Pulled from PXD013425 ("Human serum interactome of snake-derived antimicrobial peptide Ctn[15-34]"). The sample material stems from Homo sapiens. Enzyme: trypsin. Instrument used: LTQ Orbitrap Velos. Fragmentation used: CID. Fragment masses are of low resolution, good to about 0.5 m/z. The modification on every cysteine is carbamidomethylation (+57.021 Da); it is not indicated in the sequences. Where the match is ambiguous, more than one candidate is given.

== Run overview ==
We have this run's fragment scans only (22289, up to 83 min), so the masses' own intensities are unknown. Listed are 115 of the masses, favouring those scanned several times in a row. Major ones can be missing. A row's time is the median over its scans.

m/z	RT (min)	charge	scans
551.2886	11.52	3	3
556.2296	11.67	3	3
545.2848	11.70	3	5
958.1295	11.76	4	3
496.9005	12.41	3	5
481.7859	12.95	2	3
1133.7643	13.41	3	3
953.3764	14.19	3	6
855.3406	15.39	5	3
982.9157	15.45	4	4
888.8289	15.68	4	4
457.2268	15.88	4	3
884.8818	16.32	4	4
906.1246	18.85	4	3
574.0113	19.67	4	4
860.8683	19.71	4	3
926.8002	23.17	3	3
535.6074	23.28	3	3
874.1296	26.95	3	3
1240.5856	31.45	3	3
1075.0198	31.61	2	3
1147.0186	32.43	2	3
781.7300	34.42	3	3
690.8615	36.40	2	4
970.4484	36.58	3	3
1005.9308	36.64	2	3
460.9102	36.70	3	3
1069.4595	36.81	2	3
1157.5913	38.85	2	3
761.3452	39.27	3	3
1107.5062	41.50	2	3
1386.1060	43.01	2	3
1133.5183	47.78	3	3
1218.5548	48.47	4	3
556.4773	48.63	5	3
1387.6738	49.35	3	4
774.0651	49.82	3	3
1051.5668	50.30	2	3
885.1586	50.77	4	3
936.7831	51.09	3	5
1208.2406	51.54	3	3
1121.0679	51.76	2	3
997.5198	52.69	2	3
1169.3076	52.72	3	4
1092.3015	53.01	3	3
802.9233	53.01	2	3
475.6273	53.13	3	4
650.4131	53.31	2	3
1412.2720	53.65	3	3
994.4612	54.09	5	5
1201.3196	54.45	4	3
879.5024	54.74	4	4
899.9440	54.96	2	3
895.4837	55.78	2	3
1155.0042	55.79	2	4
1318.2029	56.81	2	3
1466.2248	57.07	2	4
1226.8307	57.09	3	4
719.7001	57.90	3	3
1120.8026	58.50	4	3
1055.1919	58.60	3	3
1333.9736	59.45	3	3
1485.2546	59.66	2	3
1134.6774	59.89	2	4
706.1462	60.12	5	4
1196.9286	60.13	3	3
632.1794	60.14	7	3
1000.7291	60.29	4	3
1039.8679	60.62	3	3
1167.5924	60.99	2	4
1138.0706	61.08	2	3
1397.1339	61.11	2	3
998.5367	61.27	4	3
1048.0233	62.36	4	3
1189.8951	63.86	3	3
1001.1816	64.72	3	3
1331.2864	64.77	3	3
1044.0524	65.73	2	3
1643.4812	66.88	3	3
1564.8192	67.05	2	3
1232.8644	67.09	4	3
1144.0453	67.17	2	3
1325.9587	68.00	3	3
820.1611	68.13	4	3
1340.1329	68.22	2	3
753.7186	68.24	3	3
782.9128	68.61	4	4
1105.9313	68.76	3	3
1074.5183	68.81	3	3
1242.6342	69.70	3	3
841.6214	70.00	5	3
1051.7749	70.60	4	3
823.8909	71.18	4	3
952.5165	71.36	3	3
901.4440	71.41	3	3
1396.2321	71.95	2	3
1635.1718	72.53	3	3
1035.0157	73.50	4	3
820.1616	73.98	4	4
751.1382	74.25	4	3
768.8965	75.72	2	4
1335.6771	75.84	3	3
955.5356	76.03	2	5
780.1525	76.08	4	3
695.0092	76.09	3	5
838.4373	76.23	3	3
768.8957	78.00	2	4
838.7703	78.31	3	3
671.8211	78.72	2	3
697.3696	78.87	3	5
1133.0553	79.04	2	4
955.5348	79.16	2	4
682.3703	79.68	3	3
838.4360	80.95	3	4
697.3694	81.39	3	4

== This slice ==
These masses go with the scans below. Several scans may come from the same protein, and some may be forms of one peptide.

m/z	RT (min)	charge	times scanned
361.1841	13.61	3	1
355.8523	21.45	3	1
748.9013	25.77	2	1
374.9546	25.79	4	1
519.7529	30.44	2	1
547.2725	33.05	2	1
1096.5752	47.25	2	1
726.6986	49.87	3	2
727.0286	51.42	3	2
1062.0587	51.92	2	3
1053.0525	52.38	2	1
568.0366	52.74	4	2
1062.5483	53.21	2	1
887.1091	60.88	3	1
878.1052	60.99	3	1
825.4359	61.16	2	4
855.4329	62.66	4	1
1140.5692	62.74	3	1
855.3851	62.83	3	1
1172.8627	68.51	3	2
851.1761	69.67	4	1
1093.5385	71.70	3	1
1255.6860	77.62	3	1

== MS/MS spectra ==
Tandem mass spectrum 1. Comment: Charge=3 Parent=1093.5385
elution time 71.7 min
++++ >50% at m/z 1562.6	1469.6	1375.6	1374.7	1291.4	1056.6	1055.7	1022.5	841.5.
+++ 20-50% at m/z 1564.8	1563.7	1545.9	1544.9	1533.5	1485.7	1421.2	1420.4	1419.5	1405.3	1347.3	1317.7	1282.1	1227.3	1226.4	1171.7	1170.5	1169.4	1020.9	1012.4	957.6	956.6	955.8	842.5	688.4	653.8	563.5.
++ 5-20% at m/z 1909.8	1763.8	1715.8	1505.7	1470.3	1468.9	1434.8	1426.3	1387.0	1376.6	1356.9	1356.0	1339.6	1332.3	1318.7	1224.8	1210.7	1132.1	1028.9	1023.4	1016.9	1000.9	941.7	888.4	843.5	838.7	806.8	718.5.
Proposed peptide: NVKENIQDN[+0.9840]ISLFSLGMGFDVDYDFLKR
Reliability: uncertain, 45%
Alternative assignments: NVKENIQ[+0.9840]DNISLFSLGMGFDVDYDFLKR [outside chance, 5%]
Protein: Inter-alpha-trypsin inhibitor heavy chain H2 (ITIH2, P19823), if the peptide is right
Peak annotations (first sequence): y_4 at 563.5, y_14(2+) at 838.7, y_6 at 841.5, y_6 M+1 at 842.5, b_8 at 941.7, y_16(2+) at 955.8, y_7 at 956.6, y_7 M+1 at 957.6, y_17(2+) at 1012.4, y_26(3+) at 1022.5, y_8 or y_18(2+) at 1055.7, b_10 or y_20(2+) at 1169.4, y_9 at 1170.5, y_9 M+1 at 1171.7, b_22-H2O(2+) at 1210.7, y_21(2+) at 1227.3, y_22(2+) at 1291.4, y_10 at 1317.7, y_10 M+1 at 1318.7, y_11 at 1374.7, y_11 M+1 at 1375.6, y_25(2+) at 1469.6, y_12 at 1505.7, y_26(2+) at 1533.5, y_13 at 1562.6, y_13 M+1 at 1563.7, y_16 at 1909.8

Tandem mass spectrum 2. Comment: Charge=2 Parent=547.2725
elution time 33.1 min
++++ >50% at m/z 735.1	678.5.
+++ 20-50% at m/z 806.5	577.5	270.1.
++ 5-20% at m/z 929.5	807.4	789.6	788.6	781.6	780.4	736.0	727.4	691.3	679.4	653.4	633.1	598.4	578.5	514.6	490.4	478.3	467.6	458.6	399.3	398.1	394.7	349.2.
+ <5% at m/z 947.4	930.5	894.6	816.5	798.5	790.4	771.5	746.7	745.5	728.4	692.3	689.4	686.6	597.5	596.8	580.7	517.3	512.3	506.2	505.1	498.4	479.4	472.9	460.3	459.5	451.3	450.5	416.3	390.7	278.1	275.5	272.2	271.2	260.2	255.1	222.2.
Proposed peptide: [+27.9949]-MKQTVEAMK
Reliability: favoured, 80%
Alternative assignments: MK[+27.9949]QTVEAMK [outside chance, 10%]
Protein: Inter-alpha-trypsin inhibitor heavy chain H2 (ITIH2, P19823)
Peak annotations (first sequence): b_2-H2O at 270.1, y_2 at 278.1, y_3 at 349.2, b_3-H2O at 398.1, b_3 at 416.3, y_4 at 478.3, y_4 M+1 at 479.4, b_4 at 517.3, y_5 at 577.5, y_5 M+1 at 578.5, b_5-H2O at 598.4, y_6 at 678.5, y_6 M+1 at 679.4, b_6-H2O at 727.4, b_7-H2O at 798.5, y_7 at 806.5, y_7 M+1 at 807.4, b_7 at 816.5, b_8-H2O at 929.5, b_8 at 947.4

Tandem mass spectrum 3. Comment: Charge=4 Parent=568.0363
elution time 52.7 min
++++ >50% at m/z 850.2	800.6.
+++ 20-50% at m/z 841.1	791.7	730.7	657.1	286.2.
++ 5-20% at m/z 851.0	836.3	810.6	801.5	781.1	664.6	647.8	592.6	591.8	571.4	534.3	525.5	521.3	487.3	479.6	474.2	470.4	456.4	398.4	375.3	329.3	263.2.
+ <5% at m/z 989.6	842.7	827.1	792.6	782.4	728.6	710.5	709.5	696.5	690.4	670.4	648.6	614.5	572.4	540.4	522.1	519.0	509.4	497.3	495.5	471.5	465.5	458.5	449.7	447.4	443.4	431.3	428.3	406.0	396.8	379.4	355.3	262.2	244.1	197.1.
Proposed peptide: FLHVPDTFEGHFDGVPVIS[+27.9949]K
Reliability: probable, 90%
Protein: Inter-alpha-trypsin inhibitor heavy chain H2 (ITIH2, P19823)
Peak annotations: y_2 at 262.2, y_5(2+) at 286.2, y_3 at 375.3, b_3 at 398.4, y_13(3+) at 487.3, b_4 at 497.3, y_5 at 571.4, y_11(2+) at 592.6, y_12(2+) at 657.1, y_13(2+) at 730.7, y_14(2+) at 781.1, b_14-H2O(2+) at 791.7, b_14(2+) at 800.6, b_15-H2O(2+) at 841.1, b_15(2+) at 850.2, y_9 at 989.6

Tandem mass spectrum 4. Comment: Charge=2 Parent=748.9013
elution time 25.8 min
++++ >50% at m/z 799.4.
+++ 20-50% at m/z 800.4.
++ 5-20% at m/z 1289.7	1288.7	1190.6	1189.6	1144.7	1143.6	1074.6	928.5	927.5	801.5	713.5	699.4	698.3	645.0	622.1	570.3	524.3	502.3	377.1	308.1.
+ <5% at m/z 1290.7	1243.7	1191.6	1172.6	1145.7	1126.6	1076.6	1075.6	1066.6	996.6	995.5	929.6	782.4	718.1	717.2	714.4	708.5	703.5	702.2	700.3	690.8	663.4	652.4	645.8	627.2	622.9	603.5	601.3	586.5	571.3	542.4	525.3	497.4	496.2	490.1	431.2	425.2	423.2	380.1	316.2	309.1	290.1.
Proposed peptide: AHVS[+27.9949]FKPTVAQQR
Reliability: probable, 90%
Protein: Inter-alpha-trypsin inhibitor heavy chain H2 (ITIH2, P19823)
Peak annotations: b_3-H2O at 290.1, b_3 at 308.1, b_4 at 423.2, y_3 at 431.2, y_4 at 502.3, b_5 at 570.3, b_5 M+1 at 571.3, y_5 at 601.3, y_11(2+) at 645.0, b_6 at 698.3, b_6 M+1 at 699.4, y_6 at 702.2, y_12(2+) at 713.5, y_7-NH3 at 782.4, y_7 at 799.4, y_7 M+1 at 800.4, y_8 at 927.5, y_8 M+1 at 928.5, b_9 at 995.5, y_9 at 1074.6, y_10-NH3 at 1172.6, y_10 at 1189.6, y_10 M+1 at 1190.6, y_11 at 1288.7, y_11 M+1 at 1289.7

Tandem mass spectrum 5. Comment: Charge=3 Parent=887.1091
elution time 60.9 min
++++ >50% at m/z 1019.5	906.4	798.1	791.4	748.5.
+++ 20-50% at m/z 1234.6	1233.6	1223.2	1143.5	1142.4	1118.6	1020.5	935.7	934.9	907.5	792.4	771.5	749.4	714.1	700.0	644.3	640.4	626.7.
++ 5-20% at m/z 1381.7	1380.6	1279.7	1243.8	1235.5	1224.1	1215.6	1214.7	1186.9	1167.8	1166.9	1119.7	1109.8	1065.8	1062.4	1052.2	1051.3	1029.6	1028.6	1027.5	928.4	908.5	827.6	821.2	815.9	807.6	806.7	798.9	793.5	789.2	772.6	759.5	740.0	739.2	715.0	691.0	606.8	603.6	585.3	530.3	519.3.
Proposed peptide: TILDDLRAEDHFS[+27.9949]VIDFNQNIR
Reliability: probable, 90%
Protein: Inter-alpha-trypsin inhibitor heavy chain H2 (ITIH2, P19823)
Peak annotations: y_4 at 530.3, b_11(2+) at 640.4, y_5 at 644.3, y_11(2+) at 691.0, b_12(2+) at 714.1, y_18(3+) at 740.0, y_12(2+) at 759.5, b_13(2+) at 771.5, y_6 at 791.4, y_6 M+1 at 792.4, y_20(3+) at 815.9, b_14(2+) at 821.2, b_7 at 827.6, y_7 at 906.4, y_7 M+1 at 907.5, b_16(2+) at 934.9, y_8 at 1019.5, y_8 M+1 at 1020.5, b_9 at 1027.5, b_9 M+1 at 1028.6, b_18(2+) at 1065.8, y_9 at 1118.6, y_9 M+1 at 1119.7, b_10 at 1142.4, b_10 M+1 at 1143.5, y_19(2+) at 1166.9, y_20(2+) at 1223.2, y_10 at 1233.6, y_10 M+1 at 1234.6, y_21(2+) or b_11 at 1279.7, y_11 at 1380.6, y_11 M+1 at 1381.7

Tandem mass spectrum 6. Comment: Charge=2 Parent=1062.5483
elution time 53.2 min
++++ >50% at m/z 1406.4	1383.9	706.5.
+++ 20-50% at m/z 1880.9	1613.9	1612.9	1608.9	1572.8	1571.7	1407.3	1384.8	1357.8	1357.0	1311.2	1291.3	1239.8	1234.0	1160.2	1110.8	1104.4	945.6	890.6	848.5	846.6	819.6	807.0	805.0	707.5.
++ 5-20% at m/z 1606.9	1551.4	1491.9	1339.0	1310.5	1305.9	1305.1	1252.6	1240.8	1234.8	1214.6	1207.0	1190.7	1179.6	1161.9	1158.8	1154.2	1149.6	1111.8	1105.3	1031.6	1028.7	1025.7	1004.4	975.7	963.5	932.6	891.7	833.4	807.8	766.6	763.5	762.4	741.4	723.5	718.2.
Proposed peptide: VVN[+0.9840]N[+0.9840]SPQPQNVVFDVQIPK
Reliability: favoured, 75%
Protein: Inter-alpha-trypsin inhibitor heavy chain H2 (ITIH2, P19823), if the peptide is right
Peak annotations: b_7-H2O at 723.5, b_7 at 741.4, y_14(2+) at 805.0, y_7 at 846.6, y_15(2+) at 848.5, y_8 at 945.6, y_17(2+) at 963.5, y_10 at 1158.8, b_11 at 1179.6, y_12 at 1383.9, y_12 M+1 at 1384.8, y_14 at 1608.9, b_17 at 1880.9

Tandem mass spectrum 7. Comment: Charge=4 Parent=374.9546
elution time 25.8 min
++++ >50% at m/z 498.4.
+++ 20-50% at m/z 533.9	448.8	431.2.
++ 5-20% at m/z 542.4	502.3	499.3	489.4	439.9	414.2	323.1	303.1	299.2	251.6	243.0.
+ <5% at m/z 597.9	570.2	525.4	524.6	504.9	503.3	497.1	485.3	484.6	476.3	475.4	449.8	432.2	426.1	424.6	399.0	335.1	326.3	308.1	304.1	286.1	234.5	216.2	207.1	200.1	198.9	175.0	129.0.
Proposed peptide: AHVSFKPT[+27.9949]VAQQR
Reliability: uncertain, 50%
Alternative assignments: AHVS[+27.9949]FKPTVAQQR [outside chance, 25%]; AHVSFK[+27.9949]PTVAQQR [outside chance, 10%]
Protein: Inter-alpha-trypsin inhibitor heavy chain H2 (ITIH2, P19823)
Peak annotations (first sequence): y_3(2+) at 216.2, y_4(2+) at 251.6, y_2 at 303.1, y_7(2+) or y_3-NH3 at 414.2, y_3 at 431.2, y_3 M+1 at 432.2, b_8(2+) at 448.8, y_4-NH3 at 485.3, b_9-H2O(2+) at 489.4, b_9(2+) at 498.4, y_4 at 502.3, y_4 M+1 at 503.3, b_10(2+) at 533.9, b_5 at 542.4

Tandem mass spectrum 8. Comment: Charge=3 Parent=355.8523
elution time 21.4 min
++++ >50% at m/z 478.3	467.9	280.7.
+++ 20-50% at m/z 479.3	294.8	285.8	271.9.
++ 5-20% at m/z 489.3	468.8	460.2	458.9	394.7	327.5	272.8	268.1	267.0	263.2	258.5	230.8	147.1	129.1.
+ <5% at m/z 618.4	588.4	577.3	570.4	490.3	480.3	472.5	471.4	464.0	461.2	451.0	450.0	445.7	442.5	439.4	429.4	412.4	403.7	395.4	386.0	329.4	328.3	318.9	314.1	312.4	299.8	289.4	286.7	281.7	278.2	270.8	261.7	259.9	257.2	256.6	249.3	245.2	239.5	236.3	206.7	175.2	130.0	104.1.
Proposed peptide: MKQTVEAMK
Reliability: secure, 99%
Protein: Inter-alpha-trypsin inhibitor heavy chain H2 (ITIH2, P19823)
Peak annotations: y_1 at 147.1, y_2 at 278.2, b_5-H2O(2+) at 285.8, b_5(2+) at 294.8, y_8-H2O(2+) at 458.9, b_8(2+) at 460.2, y_8(2+) at 467.9, y_4 at 478.3, y_4 M+1 at 479.3, b_4 at 489.3, b_4 M+1 at 490.3, y_5 at 577.3, b_5 at 588.4

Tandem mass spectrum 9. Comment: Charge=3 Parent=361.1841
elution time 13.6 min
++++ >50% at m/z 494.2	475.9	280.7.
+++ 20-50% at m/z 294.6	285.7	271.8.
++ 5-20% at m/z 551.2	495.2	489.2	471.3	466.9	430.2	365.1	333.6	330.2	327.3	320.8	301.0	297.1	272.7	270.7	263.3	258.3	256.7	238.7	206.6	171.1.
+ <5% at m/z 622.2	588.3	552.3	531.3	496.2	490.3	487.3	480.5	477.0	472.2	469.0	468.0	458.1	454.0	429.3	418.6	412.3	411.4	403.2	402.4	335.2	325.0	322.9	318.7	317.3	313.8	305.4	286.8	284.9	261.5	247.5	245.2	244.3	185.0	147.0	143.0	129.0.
Compared with scan 8, this peptide measures about 16.00 Da heavier. Recurring here: scan 8's b_4, b_5 and b_5(2+). Moved by the same mass, divided by the ion's charge: scan 8's y_4 to 494.2, y_8(2+) to 475.9.
Proposed peptide: MKQTVEAM[+15.9949]K
Reliability: secure, 99%
Protein: Inter-alpha-trypsin inhibitor heavy chain H2 (ITIH2, P19823)
Peak annotations: b_5-H2O(2+) at 285.7, b_5(2+) at 294.6, y_3 at 365.1, y_8-H2O(2+) at 466.9, y_8(2+) at 475.9, b_4 at 489.2, b_4 M+1 at 490.3, y_4 at 494.2, y_4 M+1 at 495.2, b_5 at 588.3

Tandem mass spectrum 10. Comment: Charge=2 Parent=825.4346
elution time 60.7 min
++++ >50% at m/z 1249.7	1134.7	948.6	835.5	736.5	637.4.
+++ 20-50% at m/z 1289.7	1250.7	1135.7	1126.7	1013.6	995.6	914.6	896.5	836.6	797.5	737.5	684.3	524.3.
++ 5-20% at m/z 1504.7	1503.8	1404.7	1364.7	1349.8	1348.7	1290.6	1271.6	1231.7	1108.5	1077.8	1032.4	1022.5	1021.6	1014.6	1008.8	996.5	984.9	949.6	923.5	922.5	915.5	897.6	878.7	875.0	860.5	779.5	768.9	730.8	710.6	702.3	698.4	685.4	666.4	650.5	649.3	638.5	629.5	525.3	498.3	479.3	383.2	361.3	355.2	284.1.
Proposed peptide: ETAVDGELVVLYDVK
Reliability: secure, 99%
Protein: Inter-alpha-trypsin inhibitor heavy chain H2 (ITIH2, P19823)
Peak annotations: b_3-H2O at 284.1, y_3 at 361.3, b_4-H2O at 383.2, b_5-H2O at 498.3, y_4 at 524.3, y_4 M+1 at 525.3, y_5 at 637.4, y_5 M+1 at 638.5, b_7-H2O at 684.3, b_7-H2O M+1 at 685.4, b_7 at 702.3, y_13(2+) at 710.6, y_6 at 736.5, y_6 M+1 at 737.5, y_7 at 835.5, y_7 M+1 at 836.6, b_9-H2O at 896.5, b_9-H2O M+1 at 897.6, b_9 at 914.6, b_9 M+1 at 915.5, y_8 at 948.6, y_8 M+1 at 949.6, b_10-H2O at 995.6, b_10-H2O M+1 at 996.5, b_10 at 1013.6, b_10 M+1 at 1014.6, y_9 at 1077.8, b_11-H2O at 1108.5, b_11 at 1126.7, y_10 at 1134.7, y_10 M+1 at 1135.7, y_11-H2O at 1231.7, y_11 at 1249.7, y_11 M+1 at 1250.7, b_12-H2O at 1271.6, b_12 at 1289.7, b_12 M+1 at 1290.6, y_12 at 1348.7, y_12 M+1 at 1349.8, b_13 at 1404.7, b_14 at 1503.8, b_14 M+1 at 1504.7

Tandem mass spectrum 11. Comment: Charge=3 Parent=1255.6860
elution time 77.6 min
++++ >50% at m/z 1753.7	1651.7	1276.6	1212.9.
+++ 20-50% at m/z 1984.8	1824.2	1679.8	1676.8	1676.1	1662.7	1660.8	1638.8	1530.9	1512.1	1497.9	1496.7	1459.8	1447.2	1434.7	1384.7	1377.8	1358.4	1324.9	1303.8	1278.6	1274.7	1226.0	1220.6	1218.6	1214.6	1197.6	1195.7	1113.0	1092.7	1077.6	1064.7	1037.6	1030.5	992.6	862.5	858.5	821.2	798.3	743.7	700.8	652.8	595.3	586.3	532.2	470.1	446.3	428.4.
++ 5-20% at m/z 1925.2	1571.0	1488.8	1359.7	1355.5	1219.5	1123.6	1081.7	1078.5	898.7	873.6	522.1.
Proposed peptide: AIFILN[+0.9840]EANNLGLLDPNSVSLIILVSDGDPTVGELK
Reliability: outside chance, 25%
Alternative assignments: AIFILNEAN[+0.9840]NLGLLDPNSVSLIILVSDGDPTVGELK [outside chance, 20%]; AIFILNEANNLGLLDPN[+0.9840]SVSLIILVSDGDPTVGELK [outside chance, 20%]; AIFILNEANN[+0.9840]LGLLDPNSVSLIILVSDGDPTVGELK [outside chance, 15%]
Protein: Inter-alpha-trypsin inhibitor heavy chain H2 (ITIH2, P19823), if the peptide is right
Peak annotations (first sequence): y_4 at 446.3, y_8 at 858.5, b_8 at 873.6, y_10 at 1030.5, b_11-NH3 at 1197.6, b_11 at 1214.6, b_23(2+) at 1218.6, y_25(2+) at 1276.6, b_25(2+) at 1324.9, b_13 at 1384.7, y_28(2+) at 1447.2, b_29(2+) at 1512.1, y_32(2+) or b_32(2+) at 1660.8, b_34(2+) at 1753.7

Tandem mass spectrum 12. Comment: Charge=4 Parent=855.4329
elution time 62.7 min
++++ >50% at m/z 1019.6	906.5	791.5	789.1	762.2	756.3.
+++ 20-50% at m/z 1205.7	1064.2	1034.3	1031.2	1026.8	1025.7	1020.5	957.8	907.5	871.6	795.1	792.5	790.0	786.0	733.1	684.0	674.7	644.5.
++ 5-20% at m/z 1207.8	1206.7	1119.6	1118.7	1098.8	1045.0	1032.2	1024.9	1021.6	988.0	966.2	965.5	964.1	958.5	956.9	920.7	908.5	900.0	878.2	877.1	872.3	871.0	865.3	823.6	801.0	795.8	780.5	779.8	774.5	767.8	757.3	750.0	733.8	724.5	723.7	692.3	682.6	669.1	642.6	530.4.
Compared with scan 5, the neutral mass is about 759.40 Da heavier. Recurring here: scan 5's y_4, y_6, y_7, y_8 and y_9.
Proposed peptide: QTVEAMKTILDDLRAEDHFSVIDFNQNIR
Reliability: secure, 99%
Protein: Inter-alpha-trypsin inhibitor heavy chain H2 (ITIH2, P19823)
Peak annotations: y_4 at 530.4, y_6-NH3 at 774.5, y_6 at 791.5, y_6 M+1 at 792.5, y_7 at 906.5, y_7 M+1 at 907.5, b_17(2+) at 965.5, y_8 at 1019.6, y_8 M+1 at 1020.5, b_18(2+) at 1034.3, y_9 at 1118.7, y_9 M+1 at 1119.6, y_10 at 1205.7, y_10 M+1 at 1206.7

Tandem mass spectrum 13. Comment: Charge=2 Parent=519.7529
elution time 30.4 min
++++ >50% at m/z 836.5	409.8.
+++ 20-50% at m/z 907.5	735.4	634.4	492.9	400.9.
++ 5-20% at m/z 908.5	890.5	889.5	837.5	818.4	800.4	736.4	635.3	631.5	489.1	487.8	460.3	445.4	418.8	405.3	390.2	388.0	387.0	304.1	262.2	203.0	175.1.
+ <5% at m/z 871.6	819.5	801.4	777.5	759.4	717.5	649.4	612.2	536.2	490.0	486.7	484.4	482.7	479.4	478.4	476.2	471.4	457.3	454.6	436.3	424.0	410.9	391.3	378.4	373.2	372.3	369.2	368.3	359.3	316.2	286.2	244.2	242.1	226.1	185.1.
Proposed peptide: MATTMIQS[+27.9949]K
Reliability: probable, 90%
Protein: Inter-alpha-trypsin inhibitor heavy chain H2 (ITIH2, P19823)
Peak annotations: a_2 at 175.1, b_2-H2O at 185.1, b_2 at 203.0, y_2-H2O at 244.2, y_2 at 262.2, b_3-H2O at 286.2, b_3 at 304.1, y_6(2+) at 368.3, y_3-H2O at 372.3, y_3-NH3 at 373.2, y_3 at 390.2, y_3 M+1 at 391.3, b_4 at 405.3, y_7-H2O(2+) at 409.8, y_7(2+) at 418.8, y_8-H2O(2+) at 445.4, b_5 at 536.2, y_5 at 634.4, y_5 M+1 at 635.3, b_6 at 649.4, y_6-H2O at 717.5, y_6 at 735.4, y_6 M+1 at 736.4, b_7-H2O at 759.4, y_7-H2O at 818.4, y_7 at 836.5, y_7 M+1 at 837.5, y_8-H2O at 889.5, y_8 at 907.5, y_8 M+1 at 908.5

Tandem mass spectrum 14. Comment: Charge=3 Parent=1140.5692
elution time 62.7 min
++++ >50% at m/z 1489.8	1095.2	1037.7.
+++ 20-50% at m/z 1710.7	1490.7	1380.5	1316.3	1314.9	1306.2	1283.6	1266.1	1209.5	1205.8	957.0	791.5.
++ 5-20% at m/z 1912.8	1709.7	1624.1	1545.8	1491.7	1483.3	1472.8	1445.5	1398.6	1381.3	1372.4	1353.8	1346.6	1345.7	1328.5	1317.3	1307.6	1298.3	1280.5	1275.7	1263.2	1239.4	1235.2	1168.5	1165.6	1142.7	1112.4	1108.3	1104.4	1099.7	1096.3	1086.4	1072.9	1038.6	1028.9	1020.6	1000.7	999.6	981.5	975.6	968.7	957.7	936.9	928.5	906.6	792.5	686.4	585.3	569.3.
Proposed peptide: Q[+0.9840]TVEAMKTILDDLRAEDHFSVIDFNQNIR
Reliability: outside chance, 20%
Alternative assignments: QTVEAMKTILDDLRAEDHFSVIDFN[+0.9840]QNIR [outside chance, 5%]
Protein: Inter-alpha-trypsin inhibitor heavy chain H2 (ITIH2, P19823), if the peptide is right
Peak annotations (first sequence): y_6 at 791.5, y_6 M+1 at 792.5, y_7 at 906.6, b_17-H2O(2+) at 957.0, a_9 at 975.6, y_16(2+) at 981.5, y_17(2+) at 1037.7, y_18(2+) at 1095.2, b_19(2+) at 1108.3, b_20-H2O(2+) at 1142.7, y_10 at 1205.8, y_20(2+) at 1209.5, y_21(2+) at 1266.1, b_23(2+) at 1314.9, y_22(2+) at 1316.3, y_23(2+) at 1380.5, y_12 at 1489.8, y_12 M+1 at 1490.7, y_26(2+) at 1545.8

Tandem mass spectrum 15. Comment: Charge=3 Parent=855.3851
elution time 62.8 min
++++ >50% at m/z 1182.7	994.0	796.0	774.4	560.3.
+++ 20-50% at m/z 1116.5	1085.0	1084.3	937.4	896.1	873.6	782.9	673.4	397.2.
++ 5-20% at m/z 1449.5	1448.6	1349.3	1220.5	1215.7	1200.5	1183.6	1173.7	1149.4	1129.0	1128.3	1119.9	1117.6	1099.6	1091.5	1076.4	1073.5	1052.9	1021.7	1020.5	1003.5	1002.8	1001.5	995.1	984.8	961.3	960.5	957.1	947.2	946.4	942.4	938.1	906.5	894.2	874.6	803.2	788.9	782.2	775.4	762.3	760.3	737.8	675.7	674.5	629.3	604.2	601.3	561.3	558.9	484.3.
Proposed peptide: SLPGESEEMMEEVDQVTLYSYK
Reliability: secure, 99%
Protein: Inter-alpha-trypsin inhibitor heavy chain H2 (ITIH2, P19823)
Peak annotations: y_3 at 397.2, b_5 at 484.3, y_9(2+) at 558.9, y_4 at 560.3, y_4 M+1 at 561.3, y_5 at 673.4, y_5 M+1 at 674.5, y_12(2+) at 737.8, y_6 at 774.4, y_6 M+1 at 775.4, b_14(2+) at 782.2, y_13(2+) at 803.2, y_7 at 873.6, y_7 M+1 at 874.6, b_16(2+) at 896.1, b_17-H2O(2+) at 937.4, b_9-H2O at 942.4, b_17(2+) at 946.4, b_9 at 960.5, b_18-H2O(2+) at 994.0, y_8 at 1001.5, b_10-H2O at 1073.5, b_19(2+) at 1084.3, b_10 at 1091.5, y_9-NH3 at 1099.6, y_9 at 1116.5, y_9 M+1 at 1117.6, b_20(2+) at 1128.3, y_20-H2O(2+) at 1173.7, y_20(2+) at 1182.7, b_21-H2O(2+) at 1200.5, y_10 at 1215.7, b_11 at 1220.5, b_13 at 1448.6, b_13 M+1 at 1449.5

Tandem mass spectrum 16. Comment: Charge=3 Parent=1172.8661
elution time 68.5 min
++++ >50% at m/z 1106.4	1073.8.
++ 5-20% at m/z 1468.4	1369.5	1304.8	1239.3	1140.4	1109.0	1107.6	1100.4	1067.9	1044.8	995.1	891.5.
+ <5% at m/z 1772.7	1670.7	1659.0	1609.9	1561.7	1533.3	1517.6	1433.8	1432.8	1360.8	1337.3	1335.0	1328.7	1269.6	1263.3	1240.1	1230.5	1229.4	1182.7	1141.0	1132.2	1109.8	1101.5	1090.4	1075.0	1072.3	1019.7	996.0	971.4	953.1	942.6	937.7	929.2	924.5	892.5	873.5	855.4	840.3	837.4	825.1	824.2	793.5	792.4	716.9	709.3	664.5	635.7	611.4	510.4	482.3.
Proposed peptide: SLPGES[+79.9663]EEMMEEVDQVTLYSYKVQSTITSR
Reliability: favoured, 70%
Alternative assignments: S[+79.9663]LPGESEEMMEEVDQVTLYSYKVQSTITSR [outside chance, 25%]
Protein: Inter-alpha-trypsin inhibitor heavy chain H2 (ITIH2, P19823)
Peak annotations (first sequence): y_12(2+) at 716.9, y_7 at 792.4, y_7 M+1 at 793.5, y_14(2+) at 824.2, y_8 at 891.5, y_8 M+1 at 892.5, y_17(2+) at 995.1, y_9 at 1019.7, y_18(2+) at 1044.8, y_27(3+) or y_28-H3PO4(3+) at 1073.8, y_19-H2O(2+) or y_28-H2O(3+) at 1100.4, y_28(3+) at 1106.4, y_19(2+) at 1109.0, y_10 at 1182.7, y_21(2+) at 1239.3, y_11 at 1269.6, y_22(2+) or b_22-H2O(2+) at 1304.8, y_23(2+) at 1369.5, y_12 at 1432.8, y_24(2+) at 1433.8, y_25-H3PO4(2+) at 1468.4, y_28-H3PO4(2+) at 1609.9, y_28(2+) at 1659.0, b_16-H3PO4 at 1772.7

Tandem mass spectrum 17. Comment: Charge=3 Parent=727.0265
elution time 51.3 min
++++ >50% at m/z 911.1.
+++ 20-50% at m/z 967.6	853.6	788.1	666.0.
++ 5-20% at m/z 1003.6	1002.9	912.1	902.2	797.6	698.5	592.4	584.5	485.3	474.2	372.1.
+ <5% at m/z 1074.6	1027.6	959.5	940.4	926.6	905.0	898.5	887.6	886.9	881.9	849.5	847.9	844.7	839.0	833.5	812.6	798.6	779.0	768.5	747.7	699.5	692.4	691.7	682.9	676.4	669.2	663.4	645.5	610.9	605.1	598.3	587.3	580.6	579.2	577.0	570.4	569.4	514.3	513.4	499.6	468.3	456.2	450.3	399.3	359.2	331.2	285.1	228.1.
Proposed peptide: SSALDMEN[+0.9840]FRTEVNVLPGAK
Reliability: probable, 90%
Protein: Inter-alpha-trypsin inhibitor heavy chain H2 (ITIH2, P19823)
Peak annotations: b_3-H2O at 228.1, b_4 at 359.2, y_4 at 372.1, y_8(2+) at 399.3, b_5-H2O at 456.2, b_5 at 474.2, y_5 at 485.3, y_10(2+) at 514.3, y_6 at 584.5, b_6-H2O at 587.3, y_11(2+) at 592.4, y_12(2+) at 666.0, y_7 at 698.5, y_7 M+1 at 699.5, y_14(2+) at 788.1, y_8 at 797.6, b_8 at 849.5, y_15(2+) at 853.6, y_16(2+) at 911.1, y_9 at 926.6, y_17(2+) at 967.6, y_18(2+) at 1002.9, y_10 at 1027.6

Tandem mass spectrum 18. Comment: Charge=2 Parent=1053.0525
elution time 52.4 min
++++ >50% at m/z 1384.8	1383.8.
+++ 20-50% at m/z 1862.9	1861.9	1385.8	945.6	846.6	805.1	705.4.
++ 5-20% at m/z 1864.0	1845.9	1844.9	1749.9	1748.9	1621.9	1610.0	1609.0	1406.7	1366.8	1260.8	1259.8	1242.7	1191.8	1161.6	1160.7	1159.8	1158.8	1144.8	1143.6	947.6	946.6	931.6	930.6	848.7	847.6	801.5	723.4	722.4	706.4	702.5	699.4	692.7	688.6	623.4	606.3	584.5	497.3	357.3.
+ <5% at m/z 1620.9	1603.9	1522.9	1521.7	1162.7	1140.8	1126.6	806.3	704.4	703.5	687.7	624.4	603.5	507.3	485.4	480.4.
Proposed peptide: VVNN[-17.0265]SPQPQNVVFDVQIPK
Reliability: outside chance, 35%
Alternative assignments: VVN[-17.0265]NSPQPQNVVFDVQIPK [outside chance, 35%]
Protein: Inter-alpha-trypsin inhibitor heavy chain H2 (ITIH2, P19823), if the peptide is right
Peak annotations (first sequence): y_3 at 357.3, b_5-NH3 at 480.4, y_4 at 485.4, b_5 at 497.3, y_5 at 584.5, y_12(2+) at 692.7, y_6 at 699.4, b_7-H2O at 704.4, b_7-NH3 at 705.4, b_7-NH3 M+1 at 706.4, b_7 at 722.4, b_7 M+1 at 723.4, b_8-H2O at 801.5, y_14(2+) at 805.1, y_7 at 846.6, y_7 M+1 at 847.6, b_9-NH3 at 930.6, y_8 at 945.6, y_8 M+1 at 946.6, y_10-H2O at 1140.8, b_11-NH3 at 1143.6, b_11-NH3 M+1 at 1144.8, y_10 at 1158.8, y_10 M+1 at 1159.8, b_11 at 1160.7, b_11 M+1 at 1161.6, b_12-NH3 at 1242.7, b_12 at 1259.8, b_12 M+1 at 1260.8, y_12-NH3 at 1366.8, y_12 at 1383.8, y_12 M+1 at 1384.8, b_13 at 1406.7, b_14 at 1521.7, b_14 M+1 at 1522.9, b_15-NH3 at 1603.9, y_14 at 1609.0, y_14 M+1 at 1610.0, b_15 at 1620.9, b_15 M+1 at 1621.9, b_16 at 1748.9, b_16 M+1 at 1749.9, b_17-NH3 at 1844.9, b_17-NH3 M+1 at 1845.9, b_17 at 1861.9, b_17 M+1 at 1862.9

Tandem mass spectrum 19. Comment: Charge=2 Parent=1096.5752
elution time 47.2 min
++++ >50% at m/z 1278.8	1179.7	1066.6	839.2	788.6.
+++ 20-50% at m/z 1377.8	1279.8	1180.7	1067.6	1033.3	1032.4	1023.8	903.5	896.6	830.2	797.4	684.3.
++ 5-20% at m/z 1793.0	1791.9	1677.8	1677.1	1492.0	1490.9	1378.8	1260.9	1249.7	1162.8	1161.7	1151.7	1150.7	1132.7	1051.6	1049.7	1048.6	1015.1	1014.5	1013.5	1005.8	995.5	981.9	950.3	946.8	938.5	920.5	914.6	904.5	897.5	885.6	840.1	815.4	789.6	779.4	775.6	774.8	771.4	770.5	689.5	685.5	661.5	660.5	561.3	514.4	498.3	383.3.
Relative to scan 10, the neutral mass is about 542.28 Da heavier. The peaks in common include scan 10's b_9 and b_10. Shifted by that mass: that scan's y_3 to 903.5 (y_7 here), y_4 to 1066.6 (y_8 here), y_5 to 1179.7 (y_9 here), y_6 to 1278.8 (y_10 here), y_7 to 1377.8 (y_11 here).
Proposed peptide: ETAVDGELVVLYDVKREEK
Reliability: secure, 99%
Protein: Inter-alpha-trypsin inhibitor heavy chain H2 (ITIH2, P19823)
Peak annotations: b_4-H2O at 383.3, b_5-H2O at 498.3, y_4 at 561.3, b_7-H2O at 684.3, b_7-H2O M+1 at 685.5, y_5 at 689.5, y_6-H2O at 770.5, y_6 at 788.6, y_6 M+1 at 789.6, b_8-H2O at 797.4, b_8 at 815.4, y_14-H2O(2+) at 830.2, y_14(2+) at 839.2, y_15(2+) at 896.6, y_7 at 903.5, y_7 M+1 at 904.5, b_9 at 914.6, y_17(2+) at 981.9, b_10-H2O at 995.5, b_10 at 1013.5, b_18(2+) at 1023.8, y_18(2+) at 1032.4, y_8-H2O at 1048.6, y_8-H2O M+1 at 1049.7, y_8 at 1066.6, y_8 M+1 at 1067.6, y_9-H2O at 1161.7, y_9 at 1179.7, y_9 M+1 at 1180.7, y_10 at 1278.8, y_10 M+1 at 1279.8, y_11 at 1377.8, y_11 M+1 at 1378.8, y_12 at 1490.9, y_12 M+1 at 1492.0, y_14 at 1677.1, y_15 at 1791.9, y_15 M+1 at 1793.0

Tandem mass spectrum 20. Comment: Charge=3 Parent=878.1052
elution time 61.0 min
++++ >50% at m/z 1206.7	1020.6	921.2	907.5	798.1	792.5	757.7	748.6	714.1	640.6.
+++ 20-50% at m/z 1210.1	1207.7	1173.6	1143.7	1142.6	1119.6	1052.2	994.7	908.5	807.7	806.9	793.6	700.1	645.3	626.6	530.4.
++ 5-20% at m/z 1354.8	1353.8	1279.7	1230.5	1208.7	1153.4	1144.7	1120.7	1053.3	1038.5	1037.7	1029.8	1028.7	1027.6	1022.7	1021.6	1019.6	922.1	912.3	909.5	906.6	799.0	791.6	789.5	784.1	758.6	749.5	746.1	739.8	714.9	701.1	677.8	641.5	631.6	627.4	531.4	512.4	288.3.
Relative to scan 5, the neutral mass is about 27.01 Da lighter. The peaks in common include scan 5's b_9, b_10, b_11(2+), b_12(2+) and y_4. Moved by the same mass, divided by the ion's charge: scan 5's b_13(2+) to 757.7, b_16(2+) to 921.2, b_18(2+) to 1052.2, y_10 to 1206.7, y_11 to 1353.8.
Proposed peptide: TILDDLRAEDHFSVIDFN[+0.9840]QNIR
Reliability: probable, 90%
Alternative assignments: TILDDLRAEDHFSVIDFNQN[+0.9840]IR [outside chance, 5%]
Protein: Inter-alpha-trypsin inhibitor heavy chain H2 (ITIH2, P19823)
Peak annotations (first sequence): y_2 at 288.3, y_4-H2O at 512.4, y_4 at 530.4, y_4 M+1 at 531.4, b_11-H2O(2+) at 631.6, b_11(2+) at 640.6, y_5 at 645.3, y_11(2+) at 677.8, b_12(2+) at 714.1, y_12(2+) at 746.1, b_13-H2O(2+) at 748.6, b_13(2+) at 757.7, y_6 at 792.5, y_6 M+1 at 793.6, b_14-H2O(2+) at 798.1, b_14(2+) or y_20(3+) at 806.9, y_7 at 907.5, y_7 M+1 at 908.5, b_16(2+) at 921.2, b_17(2+) at 994.7, y_8 at 1020.6, y_8 M+1 at 1021.6, b_9 at 1027.6, b_9 M+1 at 1028.7, y_17(2+) at 1038.5, b_18(2+) at 1052.2, y_9 at 1119.6, y_9 M+1 at 1120.7, b_10 at 1142.6, b_10 M+1 at 1143.7, y_19(2+) at 1153.4, y_10 at 1206.7, y_10 M+1 at 1207.7, y_20(2+) at 1210.1, b_11 at 1279.7, y_11 at 1353.8, y_11 M+1 at 1354.8

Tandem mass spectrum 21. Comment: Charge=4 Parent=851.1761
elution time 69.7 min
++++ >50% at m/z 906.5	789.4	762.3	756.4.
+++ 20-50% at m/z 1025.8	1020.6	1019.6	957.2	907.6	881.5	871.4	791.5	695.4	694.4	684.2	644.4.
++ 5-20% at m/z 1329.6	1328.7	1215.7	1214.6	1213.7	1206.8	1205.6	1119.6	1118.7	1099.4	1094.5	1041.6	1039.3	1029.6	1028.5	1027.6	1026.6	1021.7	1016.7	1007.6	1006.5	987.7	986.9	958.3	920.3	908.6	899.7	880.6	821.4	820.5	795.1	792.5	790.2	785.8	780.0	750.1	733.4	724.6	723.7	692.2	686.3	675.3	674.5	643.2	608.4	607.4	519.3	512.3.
Compared with scan 12, this peptide measures about 17.03 Da lighter. The peaks in common include that scan's y_6, y_7, y_8, y_9 and y_10. Moved by the same mass, divided by the ion's charge: that scan's b_17(2+) to 957.2, b_18(2+) to 1025.8.
Proposed peptide: [-17.0265]-QTVEAMKTILDDLRAEDHFSVIDFNQNIR
Reliability: secure, 99%
Protein: Inter-alpha-trypsin inhibitor heavy chain H2 (ITIH2, P19823)
Peak annotations: b_5 at 512.3, b_11(2+) at 607.4, b_6 at 643.2, y_5 at 644.4, b_18(3+) at 684.2, y_17(3+) at 692.2, b_19(3+) at 733.4, b_20(3+) at 762.3, y_6 at 791.5, y_6 M+1 at 792.5, b_23(3+) at 871.4, b_16(2+) at 899.7, y_7 at 906.5, y_7 M+1 at 907.6, b_17(2+) at 957.2, b_18-H2O(2+) at 1016.7, y_8 at 1019.6, y_8 M+1 at 1020.6, b_18(2+) at 1025.8, b_19(2+) at 1099.4, y_9 at 1118.7, y_9 M+1 at 1119.6, y_10 at 1205.6, b_11 at 1213.7, b_12 at 1328.7, b_12 M+1 at 1329.6

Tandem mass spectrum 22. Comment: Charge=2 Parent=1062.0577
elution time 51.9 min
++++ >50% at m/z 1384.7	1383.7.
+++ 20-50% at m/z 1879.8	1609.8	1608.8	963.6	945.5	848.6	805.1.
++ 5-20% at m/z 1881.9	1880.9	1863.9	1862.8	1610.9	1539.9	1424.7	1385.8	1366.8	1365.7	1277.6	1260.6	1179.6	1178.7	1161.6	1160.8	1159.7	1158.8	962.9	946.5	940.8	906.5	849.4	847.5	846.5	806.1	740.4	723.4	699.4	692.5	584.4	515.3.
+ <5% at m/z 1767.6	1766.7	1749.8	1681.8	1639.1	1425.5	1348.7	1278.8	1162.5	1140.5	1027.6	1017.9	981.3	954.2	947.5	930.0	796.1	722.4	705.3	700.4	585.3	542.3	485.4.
Proposed peptide: VVNN[+0.9840]SPQPQNVVFDVQIPK
Reliability: uncertain, 50%
Alternative assignments: VVN[+0.9840]NSPQPQNVVFDVQIPK [uncertain, 45%]
Protein: Inter-alpha-trypsin inhibitor heavy chain H2 (ITIH2, P19823)
Peak annotations (first sequence): y_4 at 485.4, b_5 at 515.3, y_5 at 584.4, y_5 M+1 at 585.3, y_12(2+) at 692.5, y_6 at 699.4, y_6 M+1 at 700.4, b_7-H2O at 722.4, b_7-NH3 at 723.4, b_7 at 740.4, y_14(2+) at 805.1, y_7 at 846.5, y_7 M+1 at 847.5, y_15(2+) at 848.6, y_8 at 945.5, y_8 M+1 at 946.5, y_17(2+) at 962.9, y_9-NH3 at 1027.6, y_10-H2O at 1140.5, y_10 at 1158.8, y_10 M+1 at 1159.7, b_11-NH3 at 1161.6, b_11-NH3 M+1 at 1162.5, b_11 at 1178.7, b_11 M+1 at 1179.6, b_12-NH3 at 1260.6, b_12 at 1277.6, b_12 M+1 at 1278.8, y_12-H2O at 1365.7, y_12-NH3 at 1366.8, y_12 at 1383.7, y_12 M+1 at 1384.7, b_13 at 1424.7, b_13 M+1 at 1425.5, b_14 at 1539.9, y_14 at 1608.8, y_14 M+1 at 1609.8, b_16-NH3 at 1749.8, b_16 at 1766.7, b_16 M+1 at 1767.6, b_17-NH3 at 1862.8, b_17-NH3 M+1 at 1863.9, b_17 at 1879.8, b_17 M+1 at 1880.9

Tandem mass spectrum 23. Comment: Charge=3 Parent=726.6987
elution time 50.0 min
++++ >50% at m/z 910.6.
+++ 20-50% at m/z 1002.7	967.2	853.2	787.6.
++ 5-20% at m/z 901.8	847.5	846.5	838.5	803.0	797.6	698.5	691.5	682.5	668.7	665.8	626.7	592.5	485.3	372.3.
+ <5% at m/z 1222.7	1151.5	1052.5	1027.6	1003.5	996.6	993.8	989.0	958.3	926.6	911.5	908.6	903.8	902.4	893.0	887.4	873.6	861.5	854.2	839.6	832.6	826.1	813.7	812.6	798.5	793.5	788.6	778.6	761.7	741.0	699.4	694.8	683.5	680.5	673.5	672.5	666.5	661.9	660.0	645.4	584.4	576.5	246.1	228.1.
Compared with scan 17, this peptide measures about 0.98 Da lighter. Recurring here: that scan's y_10, y_11(2+), y_12(2+), y_14(2+), y_15(2+), y_16(2+), y_17(2+) and y_18(2+).
Proposed peptide: SSALDMENFRTEVNVLPGAK
Reliability: secure, 99%
Protein: Inter-alpha-trypsin inhibitor heavy chain H2 (ITIH2, P19823)
Peak annotations: b_3-H2O at 228.1, b_3 at 246.1, y_4 at 372.3, y_5 at 485.3, y_6 at 584.4, y_11(2+) at 592.5, y_12(2+) at 665.8, b_12(2+) at 691.5, y_7 at 698.5, y_7 M+1 at 699.4, b_13(2+) at 741.0, y_14(2+) at 787.6, y_8 at 797.6, y_8 M+1 at 798.5, b_15-H2O(2+) at 838.5, b_15(2+) at 847.5, y_15(2+) at 853.2, y_9-H2O at 908.6, y_16(2+) at 910.6, y_9 at 926.6, y_17(2+) at 967.2, y_18(2+) at 1002.7, y_10 at 1027.6, b_10 at 1151.5

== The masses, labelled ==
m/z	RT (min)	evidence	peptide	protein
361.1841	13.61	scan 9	MKQTVEAM[+15.9949]K	ITIH2
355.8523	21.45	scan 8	MKQTVEAMK	ITIH2
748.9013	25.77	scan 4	AHVS[+27.9949]FKPTVAQQR	ITIH2
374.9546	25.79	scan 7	AHVSFKPT[+27.9949]VAQQR (site uncertain)	ITIH2
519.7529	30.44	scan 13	MATTMIQS[+27.9949]K	ITIH2
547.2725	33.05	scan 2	[+27.9949]-MKQTVEAMK (site uncertain)	ITIH2
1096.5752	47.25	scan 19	ETAVDGELVVLYDVKREEK	ITIH2
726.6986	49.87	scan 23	SSALDMENFRTEVNVLPGAK	ITIH2
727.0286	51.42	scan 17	SSALDMEN[+0.9840]FRTEVNVLPGAK	ITIH2
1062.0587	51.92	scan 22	VVNN[+0.9840]SPQPQNVVFDVQIPK (site uncertain)	ITIH2
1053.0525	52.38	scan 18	VVNN[-17.0265]SPQPQNVVFDVQIPK (only a guess)	ITIH2, if the peptide is right
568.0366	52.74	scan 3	FLHVPDTFEGHFDGVPVIS[+27.9949]K	ITIH2
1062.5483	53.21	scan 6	VVN[+0.9840]N[+0.9840]SPQPQNVVFDVQIPK (uncertain)	ITIH2, if the peptide is right
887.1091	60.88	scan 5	TILDDLRAEDHFS[+27.9949]VIDFNQNIR	ITIH2
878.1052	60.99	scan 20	TILDDLRAEDHFSVIDFN[+0.9840]QNIR (site uncertain)	ITIH2
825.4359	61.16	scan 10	ETAVDGELVVLYDVK	ITIH2
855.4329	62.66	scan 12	QTVEAMKTILDDLRAEDHFSVIDFNQNIR	ITIH2
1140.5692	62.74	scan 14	Q[+0.9840]TVEAMKTILDDLRAEDHFSVIDFNQNIR (only a guess)	ITIH2, if the peptide is right
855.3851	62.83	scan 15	SLPGESEEMMEEVDQVTLYSYK	ITIH2
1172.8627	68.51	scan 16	SLPGES[+79.9663]EEMMEEVDQVTLYSYKVQSTITSR (site uncertain)	ITIH2
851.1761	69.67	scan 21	[-17.0265]-QTVEAMKTILDDLRAEDHFSVIDFNQNIR	ITIH2
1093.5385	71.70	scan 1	NVKENIQDN[+0.9840]ISLFSLGMGFDVDYDFLKR (only a guess)	ITIH2, if the peptide is right
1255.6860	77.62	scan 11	AIFILN[+0.9840]EANNLGLLDPNSVSLIILVSDGDPTVGELK (only a guess)	ITIH2, if the peptide is right

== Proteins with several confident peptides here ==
- Scans 2, 3, 4, 5, 7, 8, 9, 10, 12, 13, 15, 16, 17, 19, 20, 21, 22 and 23: 12 peptides of Inter-alpha-trypsin inhibitor heavy chain H2 (ITIH2, P19823). These scans cover residues 55-112, 157-176, 223-242, 247-259, 266-284 and 326-356 of its 946 residues. Scans 1, 6, 11, 14 and 18 may belong here too.